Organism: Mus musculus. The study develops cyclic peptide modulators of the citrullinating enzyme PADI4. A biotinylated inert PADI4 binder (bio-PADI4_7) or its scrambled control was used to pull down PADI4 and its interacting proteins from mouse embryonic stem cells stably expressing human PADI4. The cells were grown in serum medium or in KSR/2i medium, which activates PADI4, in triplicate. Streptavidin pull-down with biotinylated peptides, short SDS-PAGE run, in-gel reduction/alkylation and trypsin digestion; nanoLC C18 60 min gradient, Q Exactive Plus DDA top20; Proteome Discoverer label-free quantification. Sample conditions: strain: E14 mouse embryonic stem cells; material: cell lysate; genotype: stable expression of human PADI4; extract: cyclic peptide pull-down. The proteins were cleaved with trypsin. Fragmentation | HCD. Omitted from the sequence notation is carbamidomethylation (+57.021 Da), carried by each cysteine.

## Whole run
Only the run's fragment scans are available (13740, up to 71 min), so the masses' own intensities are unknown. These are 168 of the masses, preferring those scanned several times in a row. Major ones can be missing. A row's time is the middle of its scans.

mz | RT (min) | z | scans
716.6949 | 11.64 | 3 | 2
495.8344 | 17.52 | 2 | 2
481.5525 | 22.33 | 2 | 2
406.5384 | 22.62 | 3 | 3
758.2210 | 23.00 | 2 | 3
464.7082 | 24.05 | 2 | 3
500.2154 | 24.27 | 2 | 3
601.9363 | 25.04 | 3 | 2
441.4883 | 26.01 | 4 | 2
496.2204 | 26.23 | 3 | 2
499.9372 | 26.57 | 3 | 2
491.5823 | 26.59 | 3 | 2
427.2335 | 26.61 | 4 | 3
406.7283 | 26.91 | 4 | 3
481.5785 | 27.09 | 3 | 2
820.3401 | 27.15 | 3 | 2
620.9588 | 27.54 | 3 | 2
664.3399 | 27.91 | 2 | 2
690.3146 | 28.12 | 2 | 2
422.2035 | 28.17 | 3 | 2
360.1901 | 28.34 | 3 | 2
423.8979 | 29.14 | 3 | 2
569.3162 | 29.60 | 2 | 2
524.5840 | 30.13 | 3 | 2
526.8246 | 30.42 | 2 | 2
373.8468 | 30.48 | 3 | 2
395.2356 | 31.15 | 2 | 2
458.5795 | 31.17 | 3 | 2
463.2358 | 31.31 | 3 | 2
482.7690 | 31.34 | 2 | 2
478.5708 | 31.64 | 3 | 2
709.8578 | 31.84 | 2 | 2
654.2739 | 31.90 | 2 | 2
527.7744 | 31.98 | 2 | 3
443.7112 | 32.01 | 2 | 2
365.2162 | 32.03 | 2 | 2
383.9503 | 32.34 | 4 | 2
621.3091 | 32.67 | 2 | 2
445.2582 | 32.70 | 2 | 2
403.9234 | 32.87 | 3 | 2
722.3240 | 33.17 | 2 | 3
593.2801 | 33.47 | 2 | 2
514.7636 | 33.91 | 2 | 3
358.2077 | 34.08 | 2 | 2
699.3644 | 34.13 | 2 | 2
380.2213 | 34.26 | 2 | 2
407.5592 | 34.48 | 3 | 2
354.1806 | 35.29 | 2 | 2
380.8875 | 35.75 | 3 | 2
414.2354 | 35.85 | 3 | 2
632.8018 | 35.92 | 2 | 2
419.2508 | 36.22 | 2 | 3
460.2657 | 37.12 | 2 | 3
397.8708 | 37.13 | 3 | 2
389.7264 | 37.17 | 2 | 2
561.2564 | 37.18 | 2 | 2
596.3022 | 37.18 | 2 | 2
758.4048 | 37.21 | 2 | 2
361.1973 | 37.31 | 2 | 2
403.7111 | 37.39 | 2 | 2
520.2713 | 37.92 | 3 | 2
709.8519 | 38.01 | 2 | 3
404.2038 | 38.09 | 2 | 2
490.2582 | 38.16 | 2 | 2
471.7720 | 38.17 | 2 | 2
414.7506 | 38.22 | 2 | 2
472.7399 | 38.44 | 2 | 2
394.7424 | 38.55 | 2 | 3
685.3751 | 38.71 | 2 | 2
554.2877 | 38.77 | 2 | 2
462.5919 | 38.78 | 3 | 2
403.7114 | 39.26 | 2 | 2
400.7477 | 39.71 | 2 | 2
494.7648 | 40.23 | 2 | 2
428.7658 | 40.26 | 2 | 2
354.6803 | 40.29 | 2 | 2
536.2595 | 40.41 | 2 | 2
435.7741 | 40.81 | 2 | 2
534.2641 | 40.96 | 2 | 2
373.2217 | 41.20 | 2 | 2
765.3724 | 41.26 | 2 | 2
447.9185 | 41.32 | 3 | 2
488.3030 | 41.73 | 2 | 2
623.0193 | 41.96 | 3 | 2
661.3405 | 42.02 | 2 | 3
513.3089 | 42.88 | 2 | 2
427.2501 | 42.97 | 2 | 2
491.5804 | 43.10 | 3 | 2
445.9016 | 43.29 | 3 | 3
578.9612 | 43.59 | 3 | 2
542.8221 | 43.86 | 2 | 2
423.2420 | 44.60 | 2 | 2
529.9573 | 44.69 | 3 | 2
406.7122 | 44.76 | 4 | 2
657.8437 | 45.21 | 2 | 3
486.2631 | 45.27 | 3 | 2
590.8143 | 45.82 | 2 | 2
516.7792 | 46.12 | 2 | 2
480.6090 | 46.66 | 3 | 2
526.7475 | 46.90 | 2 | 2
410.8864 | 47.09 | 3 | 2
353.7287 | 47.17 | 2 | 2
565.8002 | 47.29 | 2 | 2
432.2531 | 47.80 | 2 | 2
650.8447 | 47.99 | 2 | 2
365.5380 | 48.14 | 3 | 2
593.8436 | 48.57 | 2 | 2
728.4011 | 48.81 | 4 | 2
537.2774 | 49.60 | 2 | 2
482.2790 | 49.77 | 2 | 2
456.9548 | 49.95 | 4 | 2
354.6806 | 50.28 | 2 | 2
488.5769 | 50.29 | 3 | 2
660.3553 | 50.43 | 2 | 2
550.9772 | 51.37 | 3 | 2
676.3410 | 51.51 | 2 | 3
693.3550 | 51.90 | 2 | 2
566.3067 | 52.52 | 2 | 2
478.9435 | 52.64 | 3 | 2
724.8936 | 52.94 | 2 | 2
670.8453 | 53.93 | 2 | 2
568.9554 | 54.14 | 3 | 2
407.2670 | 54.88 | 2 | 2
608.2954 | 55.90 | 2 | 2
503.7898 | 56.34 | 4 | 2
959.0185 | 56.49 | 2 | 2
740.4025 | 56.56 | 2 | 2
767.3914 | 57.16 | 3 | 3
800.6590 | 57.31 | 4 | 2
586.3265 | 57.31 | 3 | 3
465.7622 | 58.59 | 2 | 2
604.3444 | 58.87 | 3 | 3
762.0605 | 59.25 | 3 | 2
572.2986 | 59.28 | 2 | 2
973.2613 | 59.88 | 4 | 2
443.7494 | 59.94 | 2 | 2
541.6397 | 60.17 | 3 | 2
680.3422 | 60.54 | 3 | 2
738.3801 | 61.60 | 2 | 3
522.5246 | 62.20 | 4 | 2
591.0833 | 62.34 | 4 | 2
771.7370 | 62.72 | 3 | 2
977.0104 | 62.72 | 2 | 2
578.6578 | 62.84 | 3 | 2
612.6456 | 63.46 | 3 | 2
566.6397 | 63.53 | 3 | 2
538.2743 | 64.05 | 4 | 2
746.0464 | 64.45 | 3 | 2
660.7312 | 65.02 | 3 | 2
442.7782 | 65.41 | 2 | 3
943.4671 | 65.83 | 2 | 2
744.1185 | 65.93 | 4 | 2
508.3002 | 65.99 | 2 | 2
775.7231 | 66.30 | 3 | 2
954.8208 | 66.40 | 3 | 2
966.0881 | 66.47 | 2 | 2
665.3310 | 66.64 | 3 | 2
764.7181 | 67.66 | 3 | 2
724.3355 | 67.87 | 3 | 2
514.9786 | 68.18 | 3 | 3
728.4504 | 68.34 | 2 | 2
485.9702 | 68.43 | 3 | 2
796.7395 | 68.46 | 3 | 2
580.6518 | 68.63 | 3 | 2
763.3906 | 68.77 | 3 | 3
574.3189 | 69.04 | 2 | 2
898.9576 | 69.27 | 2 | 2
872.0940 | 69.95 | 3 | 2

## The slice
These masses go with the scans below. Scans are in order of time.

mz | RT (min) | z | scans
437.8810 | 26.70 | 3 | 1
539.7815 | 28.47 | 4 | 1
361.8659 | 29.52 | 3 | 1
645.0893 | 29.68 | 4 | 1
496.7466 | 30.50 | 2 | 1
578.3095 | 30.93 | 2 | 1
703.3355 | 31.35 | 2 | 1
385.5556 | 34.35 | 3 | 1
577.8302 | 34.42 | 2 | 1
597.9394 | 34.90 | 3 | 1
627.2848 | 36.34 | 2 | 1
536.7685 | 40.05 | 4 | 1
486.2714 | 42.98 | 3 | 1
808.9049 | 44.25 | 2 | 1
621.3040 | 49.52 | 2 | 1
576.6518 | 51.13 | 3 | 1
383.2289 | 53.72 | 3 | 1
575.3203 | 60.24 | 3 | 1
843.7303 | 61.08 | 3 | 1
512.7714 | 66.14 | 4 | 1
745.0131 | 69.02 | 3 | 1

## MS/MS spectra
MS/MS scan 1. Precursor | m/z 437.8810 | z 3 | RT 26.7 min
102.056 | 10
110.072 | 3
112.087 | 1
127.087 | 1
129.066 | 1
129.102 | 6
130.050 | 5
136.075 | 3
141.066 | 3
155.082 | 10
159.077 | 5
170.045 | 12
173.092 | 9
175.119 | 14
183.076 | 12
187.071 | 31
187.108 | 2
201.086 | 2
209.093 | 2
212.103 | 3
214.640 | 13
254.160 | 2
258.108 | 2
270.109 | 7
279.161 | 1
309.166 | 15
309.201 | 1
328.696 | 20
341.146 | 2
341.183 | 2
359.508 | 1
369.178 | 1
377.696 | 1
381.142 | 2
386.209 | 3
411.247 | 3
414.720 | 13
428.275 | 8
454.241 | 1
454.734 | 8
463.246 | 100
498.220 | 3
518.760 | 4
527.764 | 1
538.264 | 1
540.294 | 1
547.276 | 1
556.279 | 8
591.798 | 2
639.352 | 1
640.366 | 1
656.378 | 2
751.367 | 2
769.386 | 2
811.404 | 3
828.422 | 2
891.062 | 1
Match: EAGEPGDVEPRR (secure)
Annotated peaks: a1 = 102.06 | imm R-NH3 = 112.09 | int PG-CO = 127.09 | int AG = 129.07 | int PG = 155.08 | int GE-CO = 159.08 | a2 = 173.09 | y1 = 175.12 | b2-H2O = 183.08 | int GE = 187.07 | b2 = 201.09 | y3(2+) = 214.64 | int PR = 254.16 | b3 = 258.11 | int PGD = 270.11 | y4(2+) = 279.16 | y5(2+) = 328.70 | int GEPG = 341.15 | int PGDV = 369.18 | y6-NH3(2+) = 377.70 | y6(2+) = 386.21 | y3-NH3 = 411.25 | y7(2+) = 414.72 | y3 = 428.28 | y8-H2O(2+) = 454.24 | y8-NH3(2+) = 454.73 | y8(2+) = 463.25 | int PGDVE = 498.22 | y9-H2O(2+) = 518.76 | y9(2+) = 527.76 | y4-NH3 = 540.29 | y10-H2O(2+) = 547.28 | y10(2+) = 556.28 | y11(2+) = 591.80 | y5-NH3 = 639.35 | y5 = 656.38 | y7-NH3 = 811.40

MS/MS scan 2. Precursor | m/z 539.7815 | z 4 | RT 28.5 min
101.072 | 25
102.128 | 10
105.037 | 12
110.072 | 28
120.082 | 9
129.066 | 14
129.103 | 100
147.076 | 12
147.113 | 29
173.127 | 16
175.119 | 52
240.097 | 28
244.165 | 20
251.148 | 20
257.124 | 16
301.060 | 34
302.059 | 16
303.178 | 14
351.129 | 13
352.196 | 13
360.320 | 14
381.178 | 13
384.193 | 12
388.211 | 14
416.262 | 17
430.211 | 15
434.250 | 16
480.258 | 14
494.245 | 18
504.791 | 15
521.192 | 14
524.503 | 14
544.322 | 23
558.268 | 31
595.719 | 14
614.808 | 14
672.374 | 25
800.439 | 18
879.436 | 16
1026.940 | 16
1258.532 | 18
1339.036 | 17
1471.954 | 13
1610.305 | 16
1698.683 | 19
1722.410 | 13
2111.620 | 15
Match: LHHQSQQQQIQQQQLQR (secure)
Annotated peaks: imm Q = 101.07 | imm H = 110.07 | y1 = 175.12 | b2 = 251.15 | y2 = 303.18 | b3 = 388.21 | y3 = 416.26 | b7(2+) = 430.21 | b8(2+) = 494.25 | y4 = 544.32 | b9(2+) = 558.27 | b10(2+) = 614.81 | y5 = 672.37 | y6 = 800.44

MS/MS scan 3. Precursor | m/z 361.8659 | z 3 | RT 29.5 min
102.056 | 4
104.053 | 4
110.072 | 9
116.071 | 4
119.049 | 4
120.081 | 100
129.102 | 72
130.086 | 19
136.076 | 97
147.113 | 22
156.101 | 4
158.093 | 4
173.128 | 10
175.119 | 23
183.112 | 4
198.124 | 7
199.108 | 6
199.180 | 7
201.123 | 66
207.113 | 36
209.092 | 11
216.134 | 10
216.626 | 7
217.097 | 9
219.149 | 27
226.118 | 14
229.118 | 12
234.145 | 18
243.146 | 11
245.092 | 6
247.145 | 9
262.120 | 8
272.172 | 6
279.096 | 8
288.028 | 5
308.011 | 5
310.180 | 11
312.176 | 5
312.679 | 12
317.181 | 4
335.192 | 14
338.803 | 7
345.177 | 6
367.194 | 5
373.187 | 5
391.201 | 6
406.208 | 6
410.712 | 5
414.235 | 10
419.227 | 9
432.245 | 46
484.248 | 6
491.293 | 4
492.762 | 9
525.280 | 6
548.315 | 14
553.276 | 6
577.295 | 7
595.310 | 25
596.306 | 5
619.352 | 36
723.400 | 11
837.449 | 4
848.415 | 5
Match: VFNKYPTSK (secure)
Annotated peaks: imm F = 120.08 | y1-H2O = 129.10 | y1-NH3 = 130.09 | imm Y = 136.08 | y1 = 147.11 | int PT = 199.11 | y2-H2O = 216.13 | y4(2+) = 216.63 | a2 = 219.15 | y2 = 234.15 | int NK = 243.15 | b2 = 247.15 | int FN = 262.12 | y3-H2O = 317.18 | y3 = 335.19 | int NKY = 406.21 | y7-NH3(2+) = 410.71 | y4-H2O = 414.24 | y7(2+) = 419.23 | y4 = 432.25 | y8-NH3(2+) = 484.25 | y8(2+) = 492.76 | int FNKY = 553.28 | y5-H2O = 577.30 | y5 = 595.31 | y6 = 723.40 | y7 = 837.45

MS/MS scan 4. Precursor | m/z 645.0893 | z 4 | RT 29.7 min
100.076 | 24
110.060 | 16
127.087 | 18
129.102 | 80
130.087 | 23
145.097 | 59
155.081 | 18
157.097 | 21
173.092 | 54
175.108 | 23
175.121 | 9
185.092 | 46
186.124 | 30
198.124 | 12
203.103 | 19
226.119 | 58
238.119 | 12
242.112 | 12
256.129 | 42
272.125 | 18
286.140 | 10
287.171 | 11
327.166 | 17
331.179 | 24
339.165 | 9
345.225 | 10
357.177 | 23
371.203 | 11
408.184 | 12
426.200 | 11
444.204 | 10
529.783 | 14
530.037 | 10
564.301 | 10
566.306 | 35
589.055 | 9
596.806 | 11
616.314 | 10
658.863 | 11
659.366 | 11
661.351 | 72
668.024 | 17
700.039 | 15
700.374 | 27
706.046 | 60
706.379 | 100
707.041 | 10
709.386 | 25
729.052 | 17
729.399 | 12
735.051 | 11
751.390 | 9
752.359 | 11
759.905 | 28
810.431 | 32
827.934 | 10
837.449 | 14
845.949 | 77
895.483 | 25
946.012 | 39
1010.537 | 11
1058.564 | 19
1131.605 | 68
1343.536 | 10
Match: ATTTSPQTVATTTGKPSASKPGTGTTK (secure)
Annotated peaks: y1-H2O = 129.10 | y1-NH3 = 130.09 | a2 = 145.10 | b2-H2O = 155.08 | int SP-CO = 157.10 | b2 = 173.09 | y3(2+) = 175.11 | int SP = 185.09 | int GK = 186.12 | int PQ-CO = 198.12 | int TT = 203.10 | int PQ = 226.12 | b3-H2O = 256.13 | int TSP = 286.14 | int TGK = 287.17 | int PQT = 327.17 | y7(2+) = 331.18 | b4-H2O = 357.18 | b5-H2O = 444.20 | y6 = 564.30 | y12(2+) = 566.31 | y14(2+) = 658.86 | y14(2+) isotope = 659.37 | y7 = 661.35 | y15-H2O(2+) = 700.37 | y22(3+) = 706.05 | y22(3+) isotope = 706.38 | y15(2+) = 709.39 | y23(3+) = 735.05 | y16-NH3(2+) = 751.39 | y16(2+) = 759.91 | y17(2+) = 810.43 | y18(2+) = 845.95 | y19(2+) = 895.48 | y20(2+) = 946.01 | y22(2+) = 1058.56 | y12 = 1131.61

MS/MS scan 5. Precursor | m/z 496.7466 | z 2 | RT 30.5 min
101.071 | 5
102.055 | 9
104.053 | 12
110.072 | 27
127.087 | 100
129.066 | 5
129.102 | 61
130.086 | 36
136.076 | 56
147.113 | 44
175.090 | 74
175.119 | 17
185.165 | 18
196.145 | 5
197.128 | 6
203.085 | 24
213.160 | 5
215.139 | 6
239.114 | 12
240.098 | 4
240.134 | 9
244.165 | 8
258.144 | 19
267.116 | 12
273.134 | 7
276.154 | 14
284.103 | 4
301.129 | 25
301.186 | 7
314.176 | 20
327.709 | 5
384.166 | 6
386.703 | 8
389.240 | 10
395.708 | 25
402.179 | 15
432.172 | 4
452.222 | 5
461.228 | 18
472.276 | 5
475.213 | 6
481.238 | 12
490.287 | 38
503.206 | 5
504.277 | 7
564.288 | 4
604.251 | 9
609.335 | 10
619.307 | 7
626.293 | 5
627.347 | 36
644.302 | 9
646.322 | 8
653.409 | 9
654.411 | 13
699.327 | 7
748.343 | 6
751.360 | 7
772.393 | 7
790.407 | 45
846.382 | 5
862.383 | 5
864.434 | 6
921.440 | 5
Match: AMYHTLEK (secure)
Annotated peaks: imm E = 102.06 | imm M = 104.05 | imm H = 110.07 | y1-H2O = 129.10 | y1-NH3 = 130.09 | imm Y = 136.08 | y1 = 147.11 | a2 = 175.09 | int TL-H2O = 197.13 | b2 = 203.09 | int TL = 215.14 | int HT = 239.11 | y2-H2O = 258.14 | int YH-CO = 273.13 | y2 = 276.15 | int YH = 301.13 | y5(2+) = 314.18 | int YHT-H2O = 384.17 | y6-H2O(2+) = 386.70 | y3 = 389.24 | y6(2+) = 395.71 | int YHT = 402.18 | int MYH = 432.17 | y7-H2O(2+) = 452.22 | y7(2+) = 461.23 | y4-H2O = 472.28 | a4 = 475.21 | int HTLE = 481.24 | y4 = 490.29 | b4 = 503.21 | b5 = 604.25 | y5-H2O = 609.34 | y5 = 627.35 | b6-H2O = 699.33 | y6-H2O = 772.39 | y6 = 790.41 | b7 = 846.38 | y7 = 921.44

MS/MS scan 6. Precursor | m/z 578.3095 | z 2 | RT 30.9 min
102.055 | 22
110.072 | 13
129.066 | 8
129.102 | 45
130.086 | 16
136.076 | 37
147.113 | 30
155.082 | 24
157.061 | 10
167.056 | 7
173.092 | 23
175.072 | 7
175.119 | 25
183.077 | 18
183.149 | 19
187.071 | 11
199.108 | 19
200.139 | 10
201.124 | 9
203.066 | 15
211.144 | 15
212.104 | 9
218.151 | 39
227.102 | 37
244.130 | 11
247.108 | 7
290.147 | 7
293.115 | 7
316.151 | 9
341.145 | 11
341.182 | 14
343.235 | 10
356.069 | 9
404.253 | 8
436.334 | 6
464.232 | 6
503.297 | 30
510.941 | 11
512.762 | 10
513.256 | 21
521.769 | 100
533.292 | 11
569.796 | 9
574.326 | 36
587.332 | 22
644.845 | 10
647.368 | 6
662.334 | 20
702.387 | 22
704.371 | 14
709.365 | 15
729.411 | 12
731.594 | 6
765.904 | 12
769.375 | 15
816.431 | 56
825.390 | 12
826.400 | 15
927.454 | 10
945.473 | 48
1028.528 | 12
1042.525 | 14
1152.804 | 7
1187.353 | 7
Match: LPENQATQVR (secure)
Annotated peaks: imm E = 102.06 | y1 = 175.12 | a2 = 183.15 | b2 = 211.14 | int PEN = 341.15 | y8-H2O(2+) = 464.23 | y4 = 503.30 | y9-H2O(2+) = 512.76 | y9-NH3(2+) = 513.26 | y9(2+) = 521.77 | parent-NH3(2+) = 569.80 | y5 = 574.33 | y6 = 702.39 | y7 = 816.43 | y8-H2O = 927.45 | y8 = 945.47 | y9 = 1042.53

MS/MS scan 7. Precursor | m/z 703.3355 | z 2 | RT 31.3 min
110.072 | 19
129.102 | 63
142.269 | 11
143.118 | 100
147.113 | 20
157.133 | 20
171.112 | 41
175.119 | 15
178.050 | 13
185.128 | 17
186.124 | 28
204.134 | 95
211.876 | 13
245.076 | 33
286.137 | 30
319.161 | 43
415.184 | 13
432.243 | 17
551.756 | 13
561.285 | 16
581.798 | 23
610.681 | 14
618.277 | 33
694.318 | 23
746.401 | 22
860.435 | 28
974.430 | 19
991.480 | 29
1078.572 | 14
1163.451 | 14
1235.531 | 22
Match: not identified

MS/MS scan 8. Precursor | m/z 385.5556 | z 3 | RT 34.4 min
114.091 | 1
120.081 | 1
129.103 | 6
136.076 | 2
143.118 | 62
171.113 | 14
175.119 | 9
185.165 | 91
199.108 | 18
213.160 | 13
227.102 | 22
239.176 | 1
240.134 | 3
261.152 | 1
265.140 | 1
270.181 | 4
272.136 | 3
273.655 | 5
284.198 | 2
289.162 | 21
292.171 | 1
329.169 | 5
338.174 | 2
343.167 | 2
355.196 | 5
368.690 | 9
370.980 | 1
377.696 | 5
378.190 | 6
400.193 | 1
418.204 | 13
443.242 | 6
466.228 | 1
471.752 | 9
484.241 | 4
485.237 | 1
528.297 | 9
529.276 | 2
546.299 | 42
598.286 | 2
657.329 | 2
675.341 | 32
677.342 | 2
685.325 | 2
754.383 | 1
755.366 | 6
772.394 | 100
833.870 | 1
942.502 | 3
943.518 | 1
Match: VIGIPEKENR (secure)
Annotated peaks: int IG-CO = 143.12 | int IG = 171.11 | y1 = 175.12 | a2 = 185.17 | int PE-CO = 199.11 | b2 = 213.16 | int PE = 227.10 | y4-NH3(2+) = 265.14 | b3 = 270.18 | y2-NH3 = 272.14 | y4(2+) = 273.66 | int IGI = 284.20 | y2 = 289.16 | y5-H2O(2+) = 329.17 | y5(2+) = 338.17 | int PEK = 355.20 | y6-H2O(2+) = 377.70 | y6-NH3(2+) = 378.19 | y3-H2O = 400.19 | y3 = 418.20 | y7(2+) = 443.24 | y8(2+) = 471.75 | int PEKE = 484.24 | y9(2+) = 528.30 | y4-NH3 = 529.28 | y4 = 546.30 | int PEKEN = 598.29 | y5-H2O = 657.33 | y5 = 675.34 | y6-H2O = 754.38 | y6-NH3 = 755.37 | y6 = 772.39 | y8 = 942.50

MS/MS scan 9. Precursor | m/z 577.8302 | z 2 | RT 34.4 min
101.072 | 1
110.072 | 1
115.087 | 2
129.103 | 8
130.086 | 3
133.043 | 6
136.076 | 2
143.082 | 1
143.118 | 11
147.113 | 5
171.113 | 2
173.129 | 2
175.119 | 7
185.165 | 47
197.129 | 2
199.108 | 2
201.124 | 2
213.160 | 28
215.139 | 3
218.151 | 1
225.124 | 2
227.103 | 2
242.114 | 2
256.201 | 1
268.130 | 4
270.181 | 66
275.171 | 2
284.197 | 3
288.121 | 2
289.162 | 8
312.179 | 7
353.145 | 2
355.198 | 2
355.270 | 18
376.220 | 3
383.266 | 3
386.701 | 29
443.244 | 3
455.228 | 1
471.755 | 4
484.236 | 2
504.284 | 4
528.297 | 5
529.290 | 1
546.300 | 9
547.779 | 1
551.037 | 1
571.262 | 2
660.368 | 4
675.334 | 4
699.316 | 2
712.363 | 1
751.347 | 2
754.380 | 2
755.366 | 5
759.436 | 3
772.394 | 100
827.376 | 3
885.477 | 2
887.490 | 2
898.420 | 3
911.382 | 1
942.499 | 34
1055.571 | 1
Same neutral mass as scan 8, at another charge and at about the same time. The peaks in common include that scan's y1, y2, y4, y6, y7(2+), y8, y8(2+) and y9(2+).
Match: VIGIPEKENR (secure)
Annotated peaks: int IG-CO = 143.12 | int IG = 171.11 | y1 = 175.12 | a2 = 185.17 | int PE-CO = 199.11 | b2 = 213.16 | int PE = 227.10 | b3 = 270.18 | int IGI = 284.20 | y2 = 289.16 | int PEK = 355.20 | a4 = 355.27 | b4 = 383.27 | y6(2+) = 386.70 | y7(2+) = 443.24 | y8(2+) = 471.76 | int PEKE = 484.24 | y9(2+) = 528.30 | y4 = 546.30 | y6-H2O = 754.38 | y6-NH3 = 755.37 | y6 = 772.39 | y7 = 885.48 | y8 = 942.50

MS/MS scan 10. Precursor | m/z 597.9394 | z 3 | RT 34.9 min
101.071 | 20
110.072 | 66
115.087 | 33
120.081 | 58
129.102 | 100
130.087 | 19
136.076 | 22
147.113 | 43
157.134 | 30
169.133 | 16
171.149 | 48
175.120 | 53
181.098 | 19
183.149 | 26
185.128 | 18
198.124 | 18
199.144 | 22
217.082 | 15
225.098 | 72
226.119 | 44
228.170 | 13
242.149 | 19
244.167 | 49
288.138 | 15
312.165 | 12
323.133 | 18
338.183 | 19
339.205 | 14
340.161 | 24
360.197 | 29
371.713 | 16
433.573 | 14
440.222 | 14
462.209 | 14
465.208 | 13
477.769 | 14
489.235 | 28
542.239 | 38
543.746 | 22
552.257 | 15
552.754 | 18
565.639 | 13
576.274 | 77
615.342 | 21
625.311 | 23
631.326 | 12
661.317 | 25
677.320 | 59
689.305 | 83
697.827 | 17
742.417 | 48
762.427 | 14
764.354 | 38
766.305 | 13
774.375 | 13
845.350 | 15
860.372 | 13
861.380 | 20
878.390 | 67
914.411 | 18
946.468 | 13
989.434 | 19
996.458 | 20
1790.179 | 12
Match: SHLGM(ox)FPQNSTSEANR (secure)
Annotated peaks: imm Q = 101.07 | imm H = 110.07 | imm F = 120.08 | y1 = 175.12 | int PQ-CO = 198.12 | int SE = 217.08 | b2 = 225.10 | int PQ = 226.12 | b3 = 338.18 | int PQN = 340.16 | y3 = 360.20 | y4 = 489.24 | b5 = 542.24 | y10-NH3(2+) = 543.75 | y10(2+) = 552.26 | y10(2+) isotope = 552.75 | y5 = 576.27 | b6-CH4SO = 625.31 | a6 = 661.32 | y6 = 677.32 | b6 = 689.31 | y7 = 764.35 | y8-H2O = 860.37 | y8-NH3 = 861.38 | y8 = 878.39 | b8 = 914.41 | y9-NH3 = 989.43

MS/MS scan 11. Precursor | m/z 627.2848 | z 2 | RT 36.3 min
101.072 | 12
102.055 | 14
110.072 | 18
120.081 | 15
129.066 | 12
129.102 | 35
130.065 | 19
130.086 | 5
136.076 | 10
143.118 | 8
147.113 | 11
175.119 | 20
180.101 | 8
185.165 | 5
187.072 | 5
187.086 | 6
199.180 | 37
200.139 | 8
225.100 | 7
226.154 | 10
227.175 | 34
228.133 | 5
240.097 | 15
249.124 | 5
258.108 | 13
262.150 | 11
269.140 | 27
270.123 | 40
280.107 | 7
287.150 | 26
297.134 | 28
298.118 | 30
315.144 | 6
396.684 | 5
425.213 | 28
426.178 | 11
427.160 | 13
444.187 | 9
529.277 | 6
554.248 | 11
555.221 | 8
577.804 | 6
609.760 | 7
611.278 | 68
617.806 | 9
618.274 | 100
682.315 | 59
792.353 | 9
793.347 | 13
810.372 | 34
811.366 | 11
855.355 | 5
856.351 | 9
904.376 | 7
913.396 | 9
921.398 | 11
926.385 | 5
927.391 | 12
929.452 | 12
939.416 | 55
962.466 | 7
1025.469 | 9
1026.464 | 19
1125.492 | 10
Match: QWEQAGEYSR (probable)
Annotated peaks: a1 = 101.07 | imm E = 102.06 | int AG = 129.07 | imm Y = 136.08 | y1 = 175.12 | int GE = 187.07 | int EQ-H2O = 240.10 | int EQ = 258.11 | y2 = 262.15 | a2 = 287.15 | b2-H2O = 297.13 | b2-NH3 = 298.12 | b2 = 315.14 | y7-H2O(2+) = 396.68 | y3 = 425.21 | b3-H2O = 426.18 | b3-NH3 = 427.16 | b3 = 444.19 | b4-NH3 = 555.22 | y5 = 611.28 | parent-H2O(2+) = 618.27 | y6 = 682.32 | y7-NH3 = 793.35 | y7 = 810.37 | y8-H2O = 921.40 | y8 = 939.42 | y9 = 1125.49

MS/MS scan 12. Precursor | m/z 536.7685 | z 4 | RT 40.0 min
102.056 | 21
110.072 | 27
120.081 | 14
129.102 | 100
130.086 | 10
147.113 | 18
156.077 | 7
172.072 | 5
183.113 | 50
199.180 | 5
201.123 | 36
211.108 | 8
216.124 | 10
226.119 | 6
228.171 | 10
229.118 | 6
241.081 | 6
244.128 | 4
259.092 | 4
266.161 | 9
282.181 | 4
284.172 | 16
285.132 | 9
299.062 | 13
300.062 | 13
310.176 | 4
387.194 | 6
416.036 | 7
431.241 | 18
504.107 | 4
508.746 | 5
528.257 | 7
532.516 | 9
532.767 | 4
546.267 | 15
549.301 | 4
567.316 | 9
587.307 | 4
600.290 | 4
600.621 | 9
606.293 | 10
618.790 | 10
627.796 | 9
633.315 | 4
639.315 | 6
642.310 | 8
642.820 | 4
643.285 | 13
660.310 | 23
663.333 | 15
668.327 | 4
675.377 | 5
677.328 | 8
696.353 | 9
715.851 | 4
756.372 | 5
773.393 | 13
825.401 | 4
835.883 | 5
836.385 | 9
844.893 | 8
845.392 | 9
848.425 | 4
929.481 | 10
Match: EVVKEEEEDKGVLNDFHK (secure)
Annotated peaks: a1 = 102.06 | imm H = 110.07 | imm F = 120.08 | y1-H2O = 129.10 | y1-NH3 = 130.09 | y1 = 147.11 | a2 = 201.12 | b2-H2O = 211.11 | y3(2+) = 216.12 | int VK = 228.17 | b2 = 229.12 | int EE-H2O = 241.08 | int DK = 244.13 | int EE = 259.09 | y2-H2O = 266.16 | y2 = 284.17 | b3-H2O = 310.18 | y3 = 431.24 | y4-H2O = 528.26 | parent-NH3(4+) = 532.52 | parent-NH3(4+) isotope = 532.77 | y4 = 546.27 | b5-H2O = 567.32 | y15(3+) = 606.29 | b11-H2O(2+) = 627.80 | y16(3+) = 639.32 | y11-NH3(2+) = 642.82 | y5-NH3 = 643.29 | y5 = 660.31 | b12-H2O(2+) = 677.33 | b6-H2O = 696.35 | y12(2+) = 715.85 | y6-NH3 = 756.37 | y6 = 773.39 | b7-H2O = 825.40 | y14-H2O(2+) = 835.88 | y14-NH3(2+) = 836.39 | y14(2+) = 844.89 | y14(2+) isotope = 845.39 | y8 = 929.48

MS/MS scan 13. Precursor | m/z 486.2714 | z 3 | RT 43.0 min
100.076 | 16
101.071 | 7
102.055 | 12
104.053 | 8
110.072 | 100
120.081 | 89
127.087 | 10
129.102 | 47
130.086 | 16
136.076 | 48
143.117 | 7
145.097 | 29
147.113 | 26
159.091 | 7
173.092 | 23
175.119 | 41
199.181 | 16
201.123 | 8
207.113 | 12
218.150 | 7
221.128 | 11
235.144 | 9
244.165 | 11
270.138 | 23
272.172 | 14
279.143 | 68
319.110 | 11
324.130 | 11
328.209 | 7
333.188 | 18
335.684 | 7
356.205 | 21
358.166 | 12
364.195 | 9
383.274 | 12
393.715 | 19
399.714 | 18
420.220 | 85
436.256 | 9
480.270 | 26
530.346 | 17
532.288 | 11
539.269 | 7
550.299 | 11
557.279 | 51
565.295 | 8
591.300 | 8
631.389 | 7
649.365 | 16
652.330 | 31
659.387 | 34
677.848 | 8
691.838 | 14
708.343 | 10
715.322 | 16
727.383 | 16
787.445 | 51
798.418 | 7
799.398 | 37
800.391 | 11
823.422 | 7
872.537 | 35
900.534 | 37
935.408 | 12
Match: RLLFEAGLHSSAR (secure)
Annotated peaks: imm E = 102.06 | imm H = 110.07 | imm F = 120.08 | b2-NH3(2+) = 127.09 | y1 = 175.12 | y5-H2O(2+) = 270.14 | y5(2+) = 279.14 | y3 = 333.19 | y6(2+) = 335.68 | y7(2+) = 364.20 | b3 = 383.27 | y8(2+) = 399.71 | y4 = 420.22 | parent-H2O(3+) = 480.27 | b4 = 530.35 | y5-H2O = 539.27 | y5 = 557.28 | a5 = 631.39 | b5 = 659.39 | y7 = 727.38 | b7 = 787.45 | y8 = 798.42 | a8 = 872.54 | b8 = 900.53

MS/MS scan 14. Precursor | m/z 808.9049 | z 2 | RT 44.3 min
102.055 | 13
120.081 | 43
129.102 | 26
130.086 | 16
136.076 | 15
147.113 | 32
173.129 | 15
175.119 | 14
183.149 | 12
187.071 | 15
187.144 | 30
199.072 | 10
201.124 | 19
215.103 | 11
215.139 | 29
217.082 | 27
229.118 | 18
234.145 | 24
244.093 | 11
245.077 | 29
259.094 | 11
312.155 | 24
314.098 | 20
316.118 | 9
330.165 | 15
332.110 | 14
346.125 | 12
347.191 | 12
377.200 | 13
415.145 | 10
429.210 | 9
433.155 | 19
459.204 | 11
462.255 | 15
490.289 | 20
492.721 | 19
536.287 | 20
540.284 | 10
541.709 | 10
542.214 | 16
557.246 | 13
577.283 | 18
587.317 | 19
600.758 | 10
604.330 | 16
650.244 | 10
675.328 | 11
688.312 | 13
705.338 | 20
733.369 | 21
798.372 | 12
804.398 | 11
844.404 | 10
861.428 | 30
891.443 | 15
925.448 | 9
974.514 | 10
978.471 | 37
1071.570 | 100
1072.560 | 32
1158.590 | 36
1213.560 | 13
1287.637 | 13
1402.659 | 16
Match: LTDESPIQENLTEK (secure)
Annotated peaks: imm E = 102.06 | y1-H2O = 129.10 | y1-NH3 = 130.09 | y1 = 147.11 | a2 = 187.14 | b2 = 215.14 | b3-H2O = 312.16 | int DES-H2O = 314.10 | b3 = 330.17 | int DES = 332.11 | int TDE = 346.13 | y3 = 377.20 | int TDES = 433.16 | b4 = 459.20 | y4 = 490.29 | y9(2+) = 536.29 | y5 = 604.33 | y6 = 733.37 | y7-NH3 = 844.40 | y7 = 861.43 | y8 = 974.51 | y9 = 1071.57 | y10 = 1158.59 | y11 = 1287.64 | y12 = 1402.66

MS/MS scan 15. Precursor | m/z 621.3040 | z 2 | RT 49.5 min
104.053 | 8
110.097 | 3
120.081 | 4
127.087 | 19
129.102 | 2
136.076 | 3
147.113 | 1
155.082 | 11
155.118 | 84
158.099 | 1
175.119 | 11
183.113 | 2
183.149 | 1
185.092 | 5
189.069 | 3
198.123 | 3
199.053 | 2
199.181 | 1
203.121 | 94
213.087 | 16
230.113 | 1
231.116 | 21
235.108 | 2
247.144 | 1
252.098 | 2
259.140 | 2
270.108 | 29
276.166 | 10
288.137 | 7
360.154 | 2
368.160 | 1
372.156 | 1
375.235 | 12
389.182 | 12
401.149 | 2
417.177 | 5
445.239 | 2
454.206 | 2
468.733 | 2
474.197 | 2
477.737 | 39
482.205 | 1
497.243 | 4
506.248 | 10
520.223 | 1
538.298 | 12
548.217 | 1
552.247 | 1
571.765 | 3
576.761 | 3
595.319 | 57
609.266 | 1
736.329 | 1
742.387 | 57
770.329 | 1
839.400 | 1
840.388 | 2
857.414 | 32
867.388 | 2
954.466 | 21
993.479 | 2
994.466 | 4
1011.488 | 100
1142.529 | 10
Match: VMGPN(deam)FGYVTR (secure)
Annotated peaks: imm M = 104.05 | imm F = 120.08 | int GP-CO = 127.09 | imm Y = 136.08 | int GP = 155.08 | y1 = 175.12 | int PN(deam)-CO = 185.09 | int MG = 189.07 | a2 = 203.12 | int PN(deam) = 213.09 | b2 = 231.12 | y2-NH3 = 259.14 | int GPN(deam) = 270.11 | y2 = 276.17 | b3 = 288.14 | int PN(deam)F = 360.15 | int FGY = 368.16 | y3 = 375.24 | int MGPN(deam) = 401.15 | int GPN(deam)F = 417.18 | y8-H2O(2+) = 468.73 | y8(2+) = 477.74 | b5-H2O = 482.21 | y9-H2O(2+) = 497.24 | y9(2+) = 506.25 | y4 = 538.30 | y10(2+) = 571.77 | y5 = 595.32 | y6 = 742.39 | y7-H2O = 839.40 | y7-NH3 = 840.39 | y7 = 857.41 | y8 = 954.47 | y9-H2O = 993.48 | y9-NH3 = 994.47 | y9 = 1011.49 | y10 = 1142.53

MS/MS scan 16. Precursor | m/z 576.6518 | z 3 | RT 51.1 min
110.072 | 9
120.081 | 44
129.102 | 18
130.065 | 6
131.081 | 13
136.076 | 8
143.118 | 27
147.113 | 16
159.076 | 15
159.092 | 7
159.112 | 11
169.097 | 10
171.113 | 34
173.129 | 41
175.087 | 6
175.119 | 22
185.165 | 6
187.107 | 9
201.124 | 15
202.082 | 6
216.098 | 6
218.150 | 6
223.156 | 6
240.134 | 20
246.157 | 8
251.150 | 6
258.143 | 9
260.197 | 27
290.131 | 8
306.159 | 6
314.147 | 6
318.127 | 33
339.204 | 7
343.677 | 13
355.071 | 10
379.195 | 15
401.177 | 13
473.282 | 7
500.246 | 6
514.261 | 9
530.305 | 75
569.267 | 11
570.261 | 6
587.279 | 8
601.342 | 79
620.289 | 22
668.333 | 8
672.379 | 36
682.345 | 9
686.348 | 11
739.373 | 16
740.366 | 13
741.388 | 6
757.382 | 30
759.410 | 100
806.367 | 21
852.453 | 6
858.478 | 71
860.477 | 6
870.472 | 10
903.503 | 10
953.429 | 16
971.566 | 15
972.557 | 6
Match: VASVSQNAIVSAAGNIAR (secure)
Annotated peaks: int AS-CO = 131.08 | a2 = 143.12 | int AS = 159.08 | int SV-CO = 159.11 | int SV-H2O = 169.10 | b2 = 171.11 | y1 = 175.12 | int SV = 187.11 | int SQ = 216.10 | b3-H2O = 240.13 | y2 = 246.16 | b3 = 258.14 | int QNA = 314.15 | b4-H2O = 339.20 | int SQNA = 401.18 | y4 = 473.28 | y5 = 530.31 | y6 = 601.34 | b7-H2O = 668.33 | y7 = 672.38 | b7 = 686.35 | b8-H2O = 739.37 | b8-NH3 = 740.37 | b8 = 757.38 | y8 = 759.41 | b9-H2O = 852.45 | y9 = 858.48 | b9 = 870.47 | y10 = 971.57

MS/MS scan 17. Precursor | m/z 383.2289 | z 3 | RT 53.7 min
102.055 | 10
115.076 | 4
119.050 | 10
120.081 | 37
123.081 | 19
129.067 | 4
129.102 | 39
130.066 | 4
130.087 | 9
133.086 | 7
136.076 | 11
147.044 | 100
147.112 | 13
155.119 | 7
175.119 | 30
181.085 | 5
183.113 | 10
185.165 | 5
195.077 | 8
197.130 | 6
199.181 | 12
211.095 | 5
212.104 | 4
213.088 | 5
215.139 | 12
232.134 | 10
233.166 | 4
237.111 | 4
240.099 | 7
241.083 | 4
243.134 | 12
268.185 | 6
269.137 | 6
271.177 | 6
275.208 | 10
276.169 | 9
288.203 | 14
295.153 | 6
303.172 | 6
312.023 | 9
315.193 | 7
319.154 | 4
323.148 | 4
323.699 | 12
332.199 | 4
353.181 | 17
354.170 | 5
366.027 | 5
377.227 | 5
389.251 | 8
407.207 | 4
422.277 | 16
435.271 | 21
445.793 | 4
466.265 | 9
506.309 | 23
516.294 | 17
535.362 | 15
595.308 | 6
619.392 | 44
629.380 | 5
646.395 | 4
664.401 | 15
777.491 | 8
Match: QELLELFKK (secure)
Annotated peaks: imm E = 102.06 | imm F = 120.08 | y1-H2O = 129.10 | y1-NH3 = 130.09 | y1 = 147.11 | b2-H2O = 240.10 | b2-NH3 = 241.08 | y4(2+) = 268.19 | y2 = 275.21 | y5-H2O(2+) = 323.70 | b3-H2O = 353.18 | b3-NH3 = 354.17 | parent-H2O(3+) = 377.23 | y6(2+) = 389.25 | y3 = 422.28 | y7(2+) = 445.79 | b4-H2O = 466.27 | y4 = 535.36 | b5-H2O = 595.31 | y5-H2O = 646.40 | y5 = 664.40 | y6 = 777.49

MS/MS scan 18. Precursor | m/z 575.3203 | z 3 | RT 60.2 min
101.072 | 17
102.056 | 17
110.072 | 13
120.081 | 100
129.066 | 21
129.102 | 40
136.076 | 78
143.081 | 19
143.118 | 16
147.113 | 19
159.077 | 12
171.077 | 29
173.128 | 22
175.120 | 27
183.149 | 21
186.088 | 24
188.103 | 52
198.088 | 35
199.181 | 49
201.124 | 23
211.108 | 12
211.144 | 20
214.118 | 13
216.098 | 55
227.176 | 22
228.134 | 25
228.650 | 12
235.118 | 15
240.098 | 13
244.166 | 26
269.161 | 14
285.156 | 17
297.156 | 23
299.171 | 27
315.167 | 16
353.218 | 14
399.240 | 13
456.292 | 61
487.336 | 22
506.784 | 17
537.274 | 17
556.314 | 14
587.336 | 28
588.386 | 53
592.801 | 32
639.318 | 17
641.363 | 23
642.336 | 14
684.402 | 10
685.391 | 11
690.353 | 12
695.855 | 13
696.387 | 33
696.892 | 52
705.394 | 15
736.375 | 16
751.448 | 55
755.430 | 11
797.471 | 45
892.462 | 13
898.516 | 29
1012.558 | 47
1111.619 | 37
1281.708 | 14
Match: NTVQGIVNFYTALRK (secure)
Annotated peaks: imm Q = 101.07 | imm F = 120.08 | y1-H2O = 129.10 | imm Y = 136.08 | y1 = 147.11 | int TV-CO = 173.13 | int QG = 186.09 | a2 = 188.10 | b2-H2O = 198.09 | int TV = 201.12 | int VN = 214.12 | b2 = 216.10 | int VQ = 228.13 | int VQG = 285.16 | b3-H2O = 297.16 | int QGI = 299.17 | b3 = 315.17 | y4 = 487.34 | y8(2+) = 506.78 | y9(2+) = 556.31 | y5 = 588.39 | y11(2+) = 641.36 | y12-H2O(2+) = 696.39 | y12-NH3(2+) = 696.89 | y12(2+) = 705.39 | y6 = 751.45 | y7 = 898.52 | y8 = 1012.56 | y9 = 1111.62

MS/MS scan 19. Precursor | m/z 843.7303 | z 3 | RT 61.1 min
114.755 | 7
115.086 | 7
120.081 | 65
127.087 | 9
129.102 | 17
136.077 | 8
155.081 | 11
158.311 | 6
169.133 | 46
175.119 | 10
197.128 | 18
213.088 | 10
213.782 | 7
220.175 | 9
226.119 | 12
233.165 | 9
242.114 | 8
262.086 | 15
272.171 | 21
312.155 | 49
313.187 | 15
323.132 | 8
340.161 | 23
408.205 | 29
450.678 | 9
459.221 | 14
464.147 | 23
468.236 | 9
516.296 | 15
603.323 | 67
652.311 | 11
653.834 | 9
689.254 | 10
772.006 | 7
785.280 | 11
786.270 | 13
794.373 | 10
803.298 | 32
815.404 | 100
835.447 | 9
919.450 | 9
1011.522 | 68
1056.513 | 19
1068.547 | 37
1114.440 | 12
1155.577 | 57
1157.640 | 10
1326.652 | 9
Match: TCDSPQNPVDFISGPVPDSPFPR (secure)
Annotated peaks: imm F = 120.08 | int GP-CO = 127.09 | int GP = 155.08 | int PV-CO = 169.13 | y1 = 175.12 | int PV = 197.13 | int PD = 213.09 | int PQ = 226.12 | int SGP = 242.11 | b2 = 262.09 | y2 = 272.17 | int PVD = 312.16 | int PQN = 340.16 | y7(2+) = 408.21 | int PVDF = 459.22 | b4 = 464.15 | y4 = 516.30 | y5 = 603.32 | b6 = 689.25 | b7-H2O = 785.28 | b7-NH3 = 786.27 | b7 = 803.30 | y7 = 815.40 | y9 = 1011.52 | y10 = 1068.55 | b10 = 1114.44 | y11 = 1155.58

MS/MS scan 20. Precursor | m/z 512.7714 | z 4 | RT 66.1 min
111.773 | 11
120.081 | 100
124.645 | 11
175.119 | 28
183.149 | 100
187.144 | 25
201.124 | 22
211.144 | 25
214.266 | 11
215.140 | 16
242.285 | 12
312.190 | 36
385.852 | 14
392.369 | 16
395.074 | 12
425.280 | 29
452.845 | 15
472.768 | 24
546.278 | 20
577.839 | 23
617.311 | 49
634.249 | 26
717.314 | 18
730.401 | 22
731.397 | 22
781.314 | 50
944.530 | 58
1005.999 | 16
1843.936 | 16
Match: KM(ox)DADGFLPITLIASFHR (probable)
Annotated peaks: imm F = 120.08 | y1 = 175.12 | int LP-CO = 183.15 | int IT-CO = 187.14 | int LP = 211.14 | int IT = 215.14 | int PIT = 312.19 | y8(2+) = 472.77 | y4 = 546.28 | y10(2+) = 577.84 | y5 = 617.31 | b6 = 634.25 | b7-CH4SO = 717.31 | y6 = 730.40 | b7 = 781.31 | y8 = 944.53

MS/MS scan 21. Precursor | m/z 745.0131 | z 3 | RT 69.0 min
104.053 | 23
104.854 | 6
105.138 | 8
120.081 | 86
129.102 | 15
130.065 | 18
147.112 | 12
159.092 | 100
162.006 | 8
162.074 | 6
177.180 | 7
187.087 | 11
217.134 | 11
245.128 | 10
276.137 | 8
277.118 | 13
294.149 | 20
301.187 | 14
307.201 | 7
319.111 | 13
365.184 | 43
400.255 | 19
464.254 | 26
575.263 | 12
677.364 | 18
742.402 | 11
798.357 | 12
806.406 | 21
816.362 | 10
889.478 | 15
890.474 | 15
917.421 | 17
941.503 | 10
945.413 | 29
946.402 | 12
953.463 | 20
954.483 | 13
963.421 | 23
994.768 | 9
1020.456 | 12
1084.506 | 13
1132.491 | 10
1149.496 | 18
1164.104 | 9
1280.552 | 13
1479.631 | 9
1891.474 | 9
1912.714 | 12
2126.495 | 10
Match: EGDNRPFFWMFENVVAM(ox)K (secure)
Annotated peaks: imm M = 104.05 | imm F = 120.08 | y1-H2O = 129.10 | y1 = 147.11 | imm W = 159.09 | int PF-CO = 217.13 | int PF = 245.13 | y2-H2O = 276.14 | y2-NH3 = 277.12 | y2 = 294.15 | y3-CH4SO = 301.19 | y3 = 365.18 | y4-CH4SO = 400.26 | y4 = 464.25 | b9(2+) = 575.26 | y6 = 677.36 | b7-H2O = 798.36 | y7 = 806.41 | b7 = 816.36 | y8-CH4SO = 889.48 | y8-CH4SO isotope = 890.47 | b8-H2O = 945.41 | b8-NH3 = 946.40 | y8 = 953.46 | b8 = 963.42 | y9 = 1084.51 | b9-NH3 = 1132.49 | b9 = 1149.50 | b10 = 1280.55

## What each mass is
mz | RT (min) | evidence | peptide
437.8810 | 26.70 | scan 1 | EAGEPGDVEPRR
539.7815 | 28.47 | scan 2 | LHHQSQQQQIQQQQLQR
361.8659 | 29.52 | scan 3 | VFNKYPTSK
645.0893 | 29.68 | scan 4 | ATTTSPQTVATTTGKPSASKPGTGTTK
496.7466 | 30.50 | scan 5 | AMYHTLEK
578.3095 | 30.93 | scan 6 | LPENQATQVR
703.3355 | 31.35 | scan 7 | unassigned
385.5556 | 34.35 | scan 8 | VIGIPEKENR
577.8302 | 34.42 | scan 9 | VIGIPEKENR
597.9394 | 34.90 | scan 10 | SHLGM(ox)FPQNSTSEANR
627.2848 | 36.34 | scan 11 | QWEQAGEYSR
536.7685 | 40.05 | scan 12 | EVVKEEEEDKGVLNDFHK
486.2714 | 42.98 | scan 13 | RLLFEAGLHSSAR
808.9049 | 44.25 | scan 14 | LTDESPIQENLTEK
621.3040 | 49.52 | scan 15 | VMGPN(deam)FGYVTR
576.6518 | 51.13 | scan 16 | VASVSQNAIVSAAGNIAR
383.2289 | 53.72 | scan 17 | QELLELFKK
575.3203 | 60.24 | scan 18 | NTVQGIVNFYTALRK
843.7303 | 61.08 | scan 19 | TCDSPQNPVDFISGPVPDSPFPR
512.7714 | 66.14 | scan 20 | KM(ox)DADGFLPITLIASFHR
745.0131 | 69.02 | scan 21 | EGDNRPFFWMFENVVAM(ox)K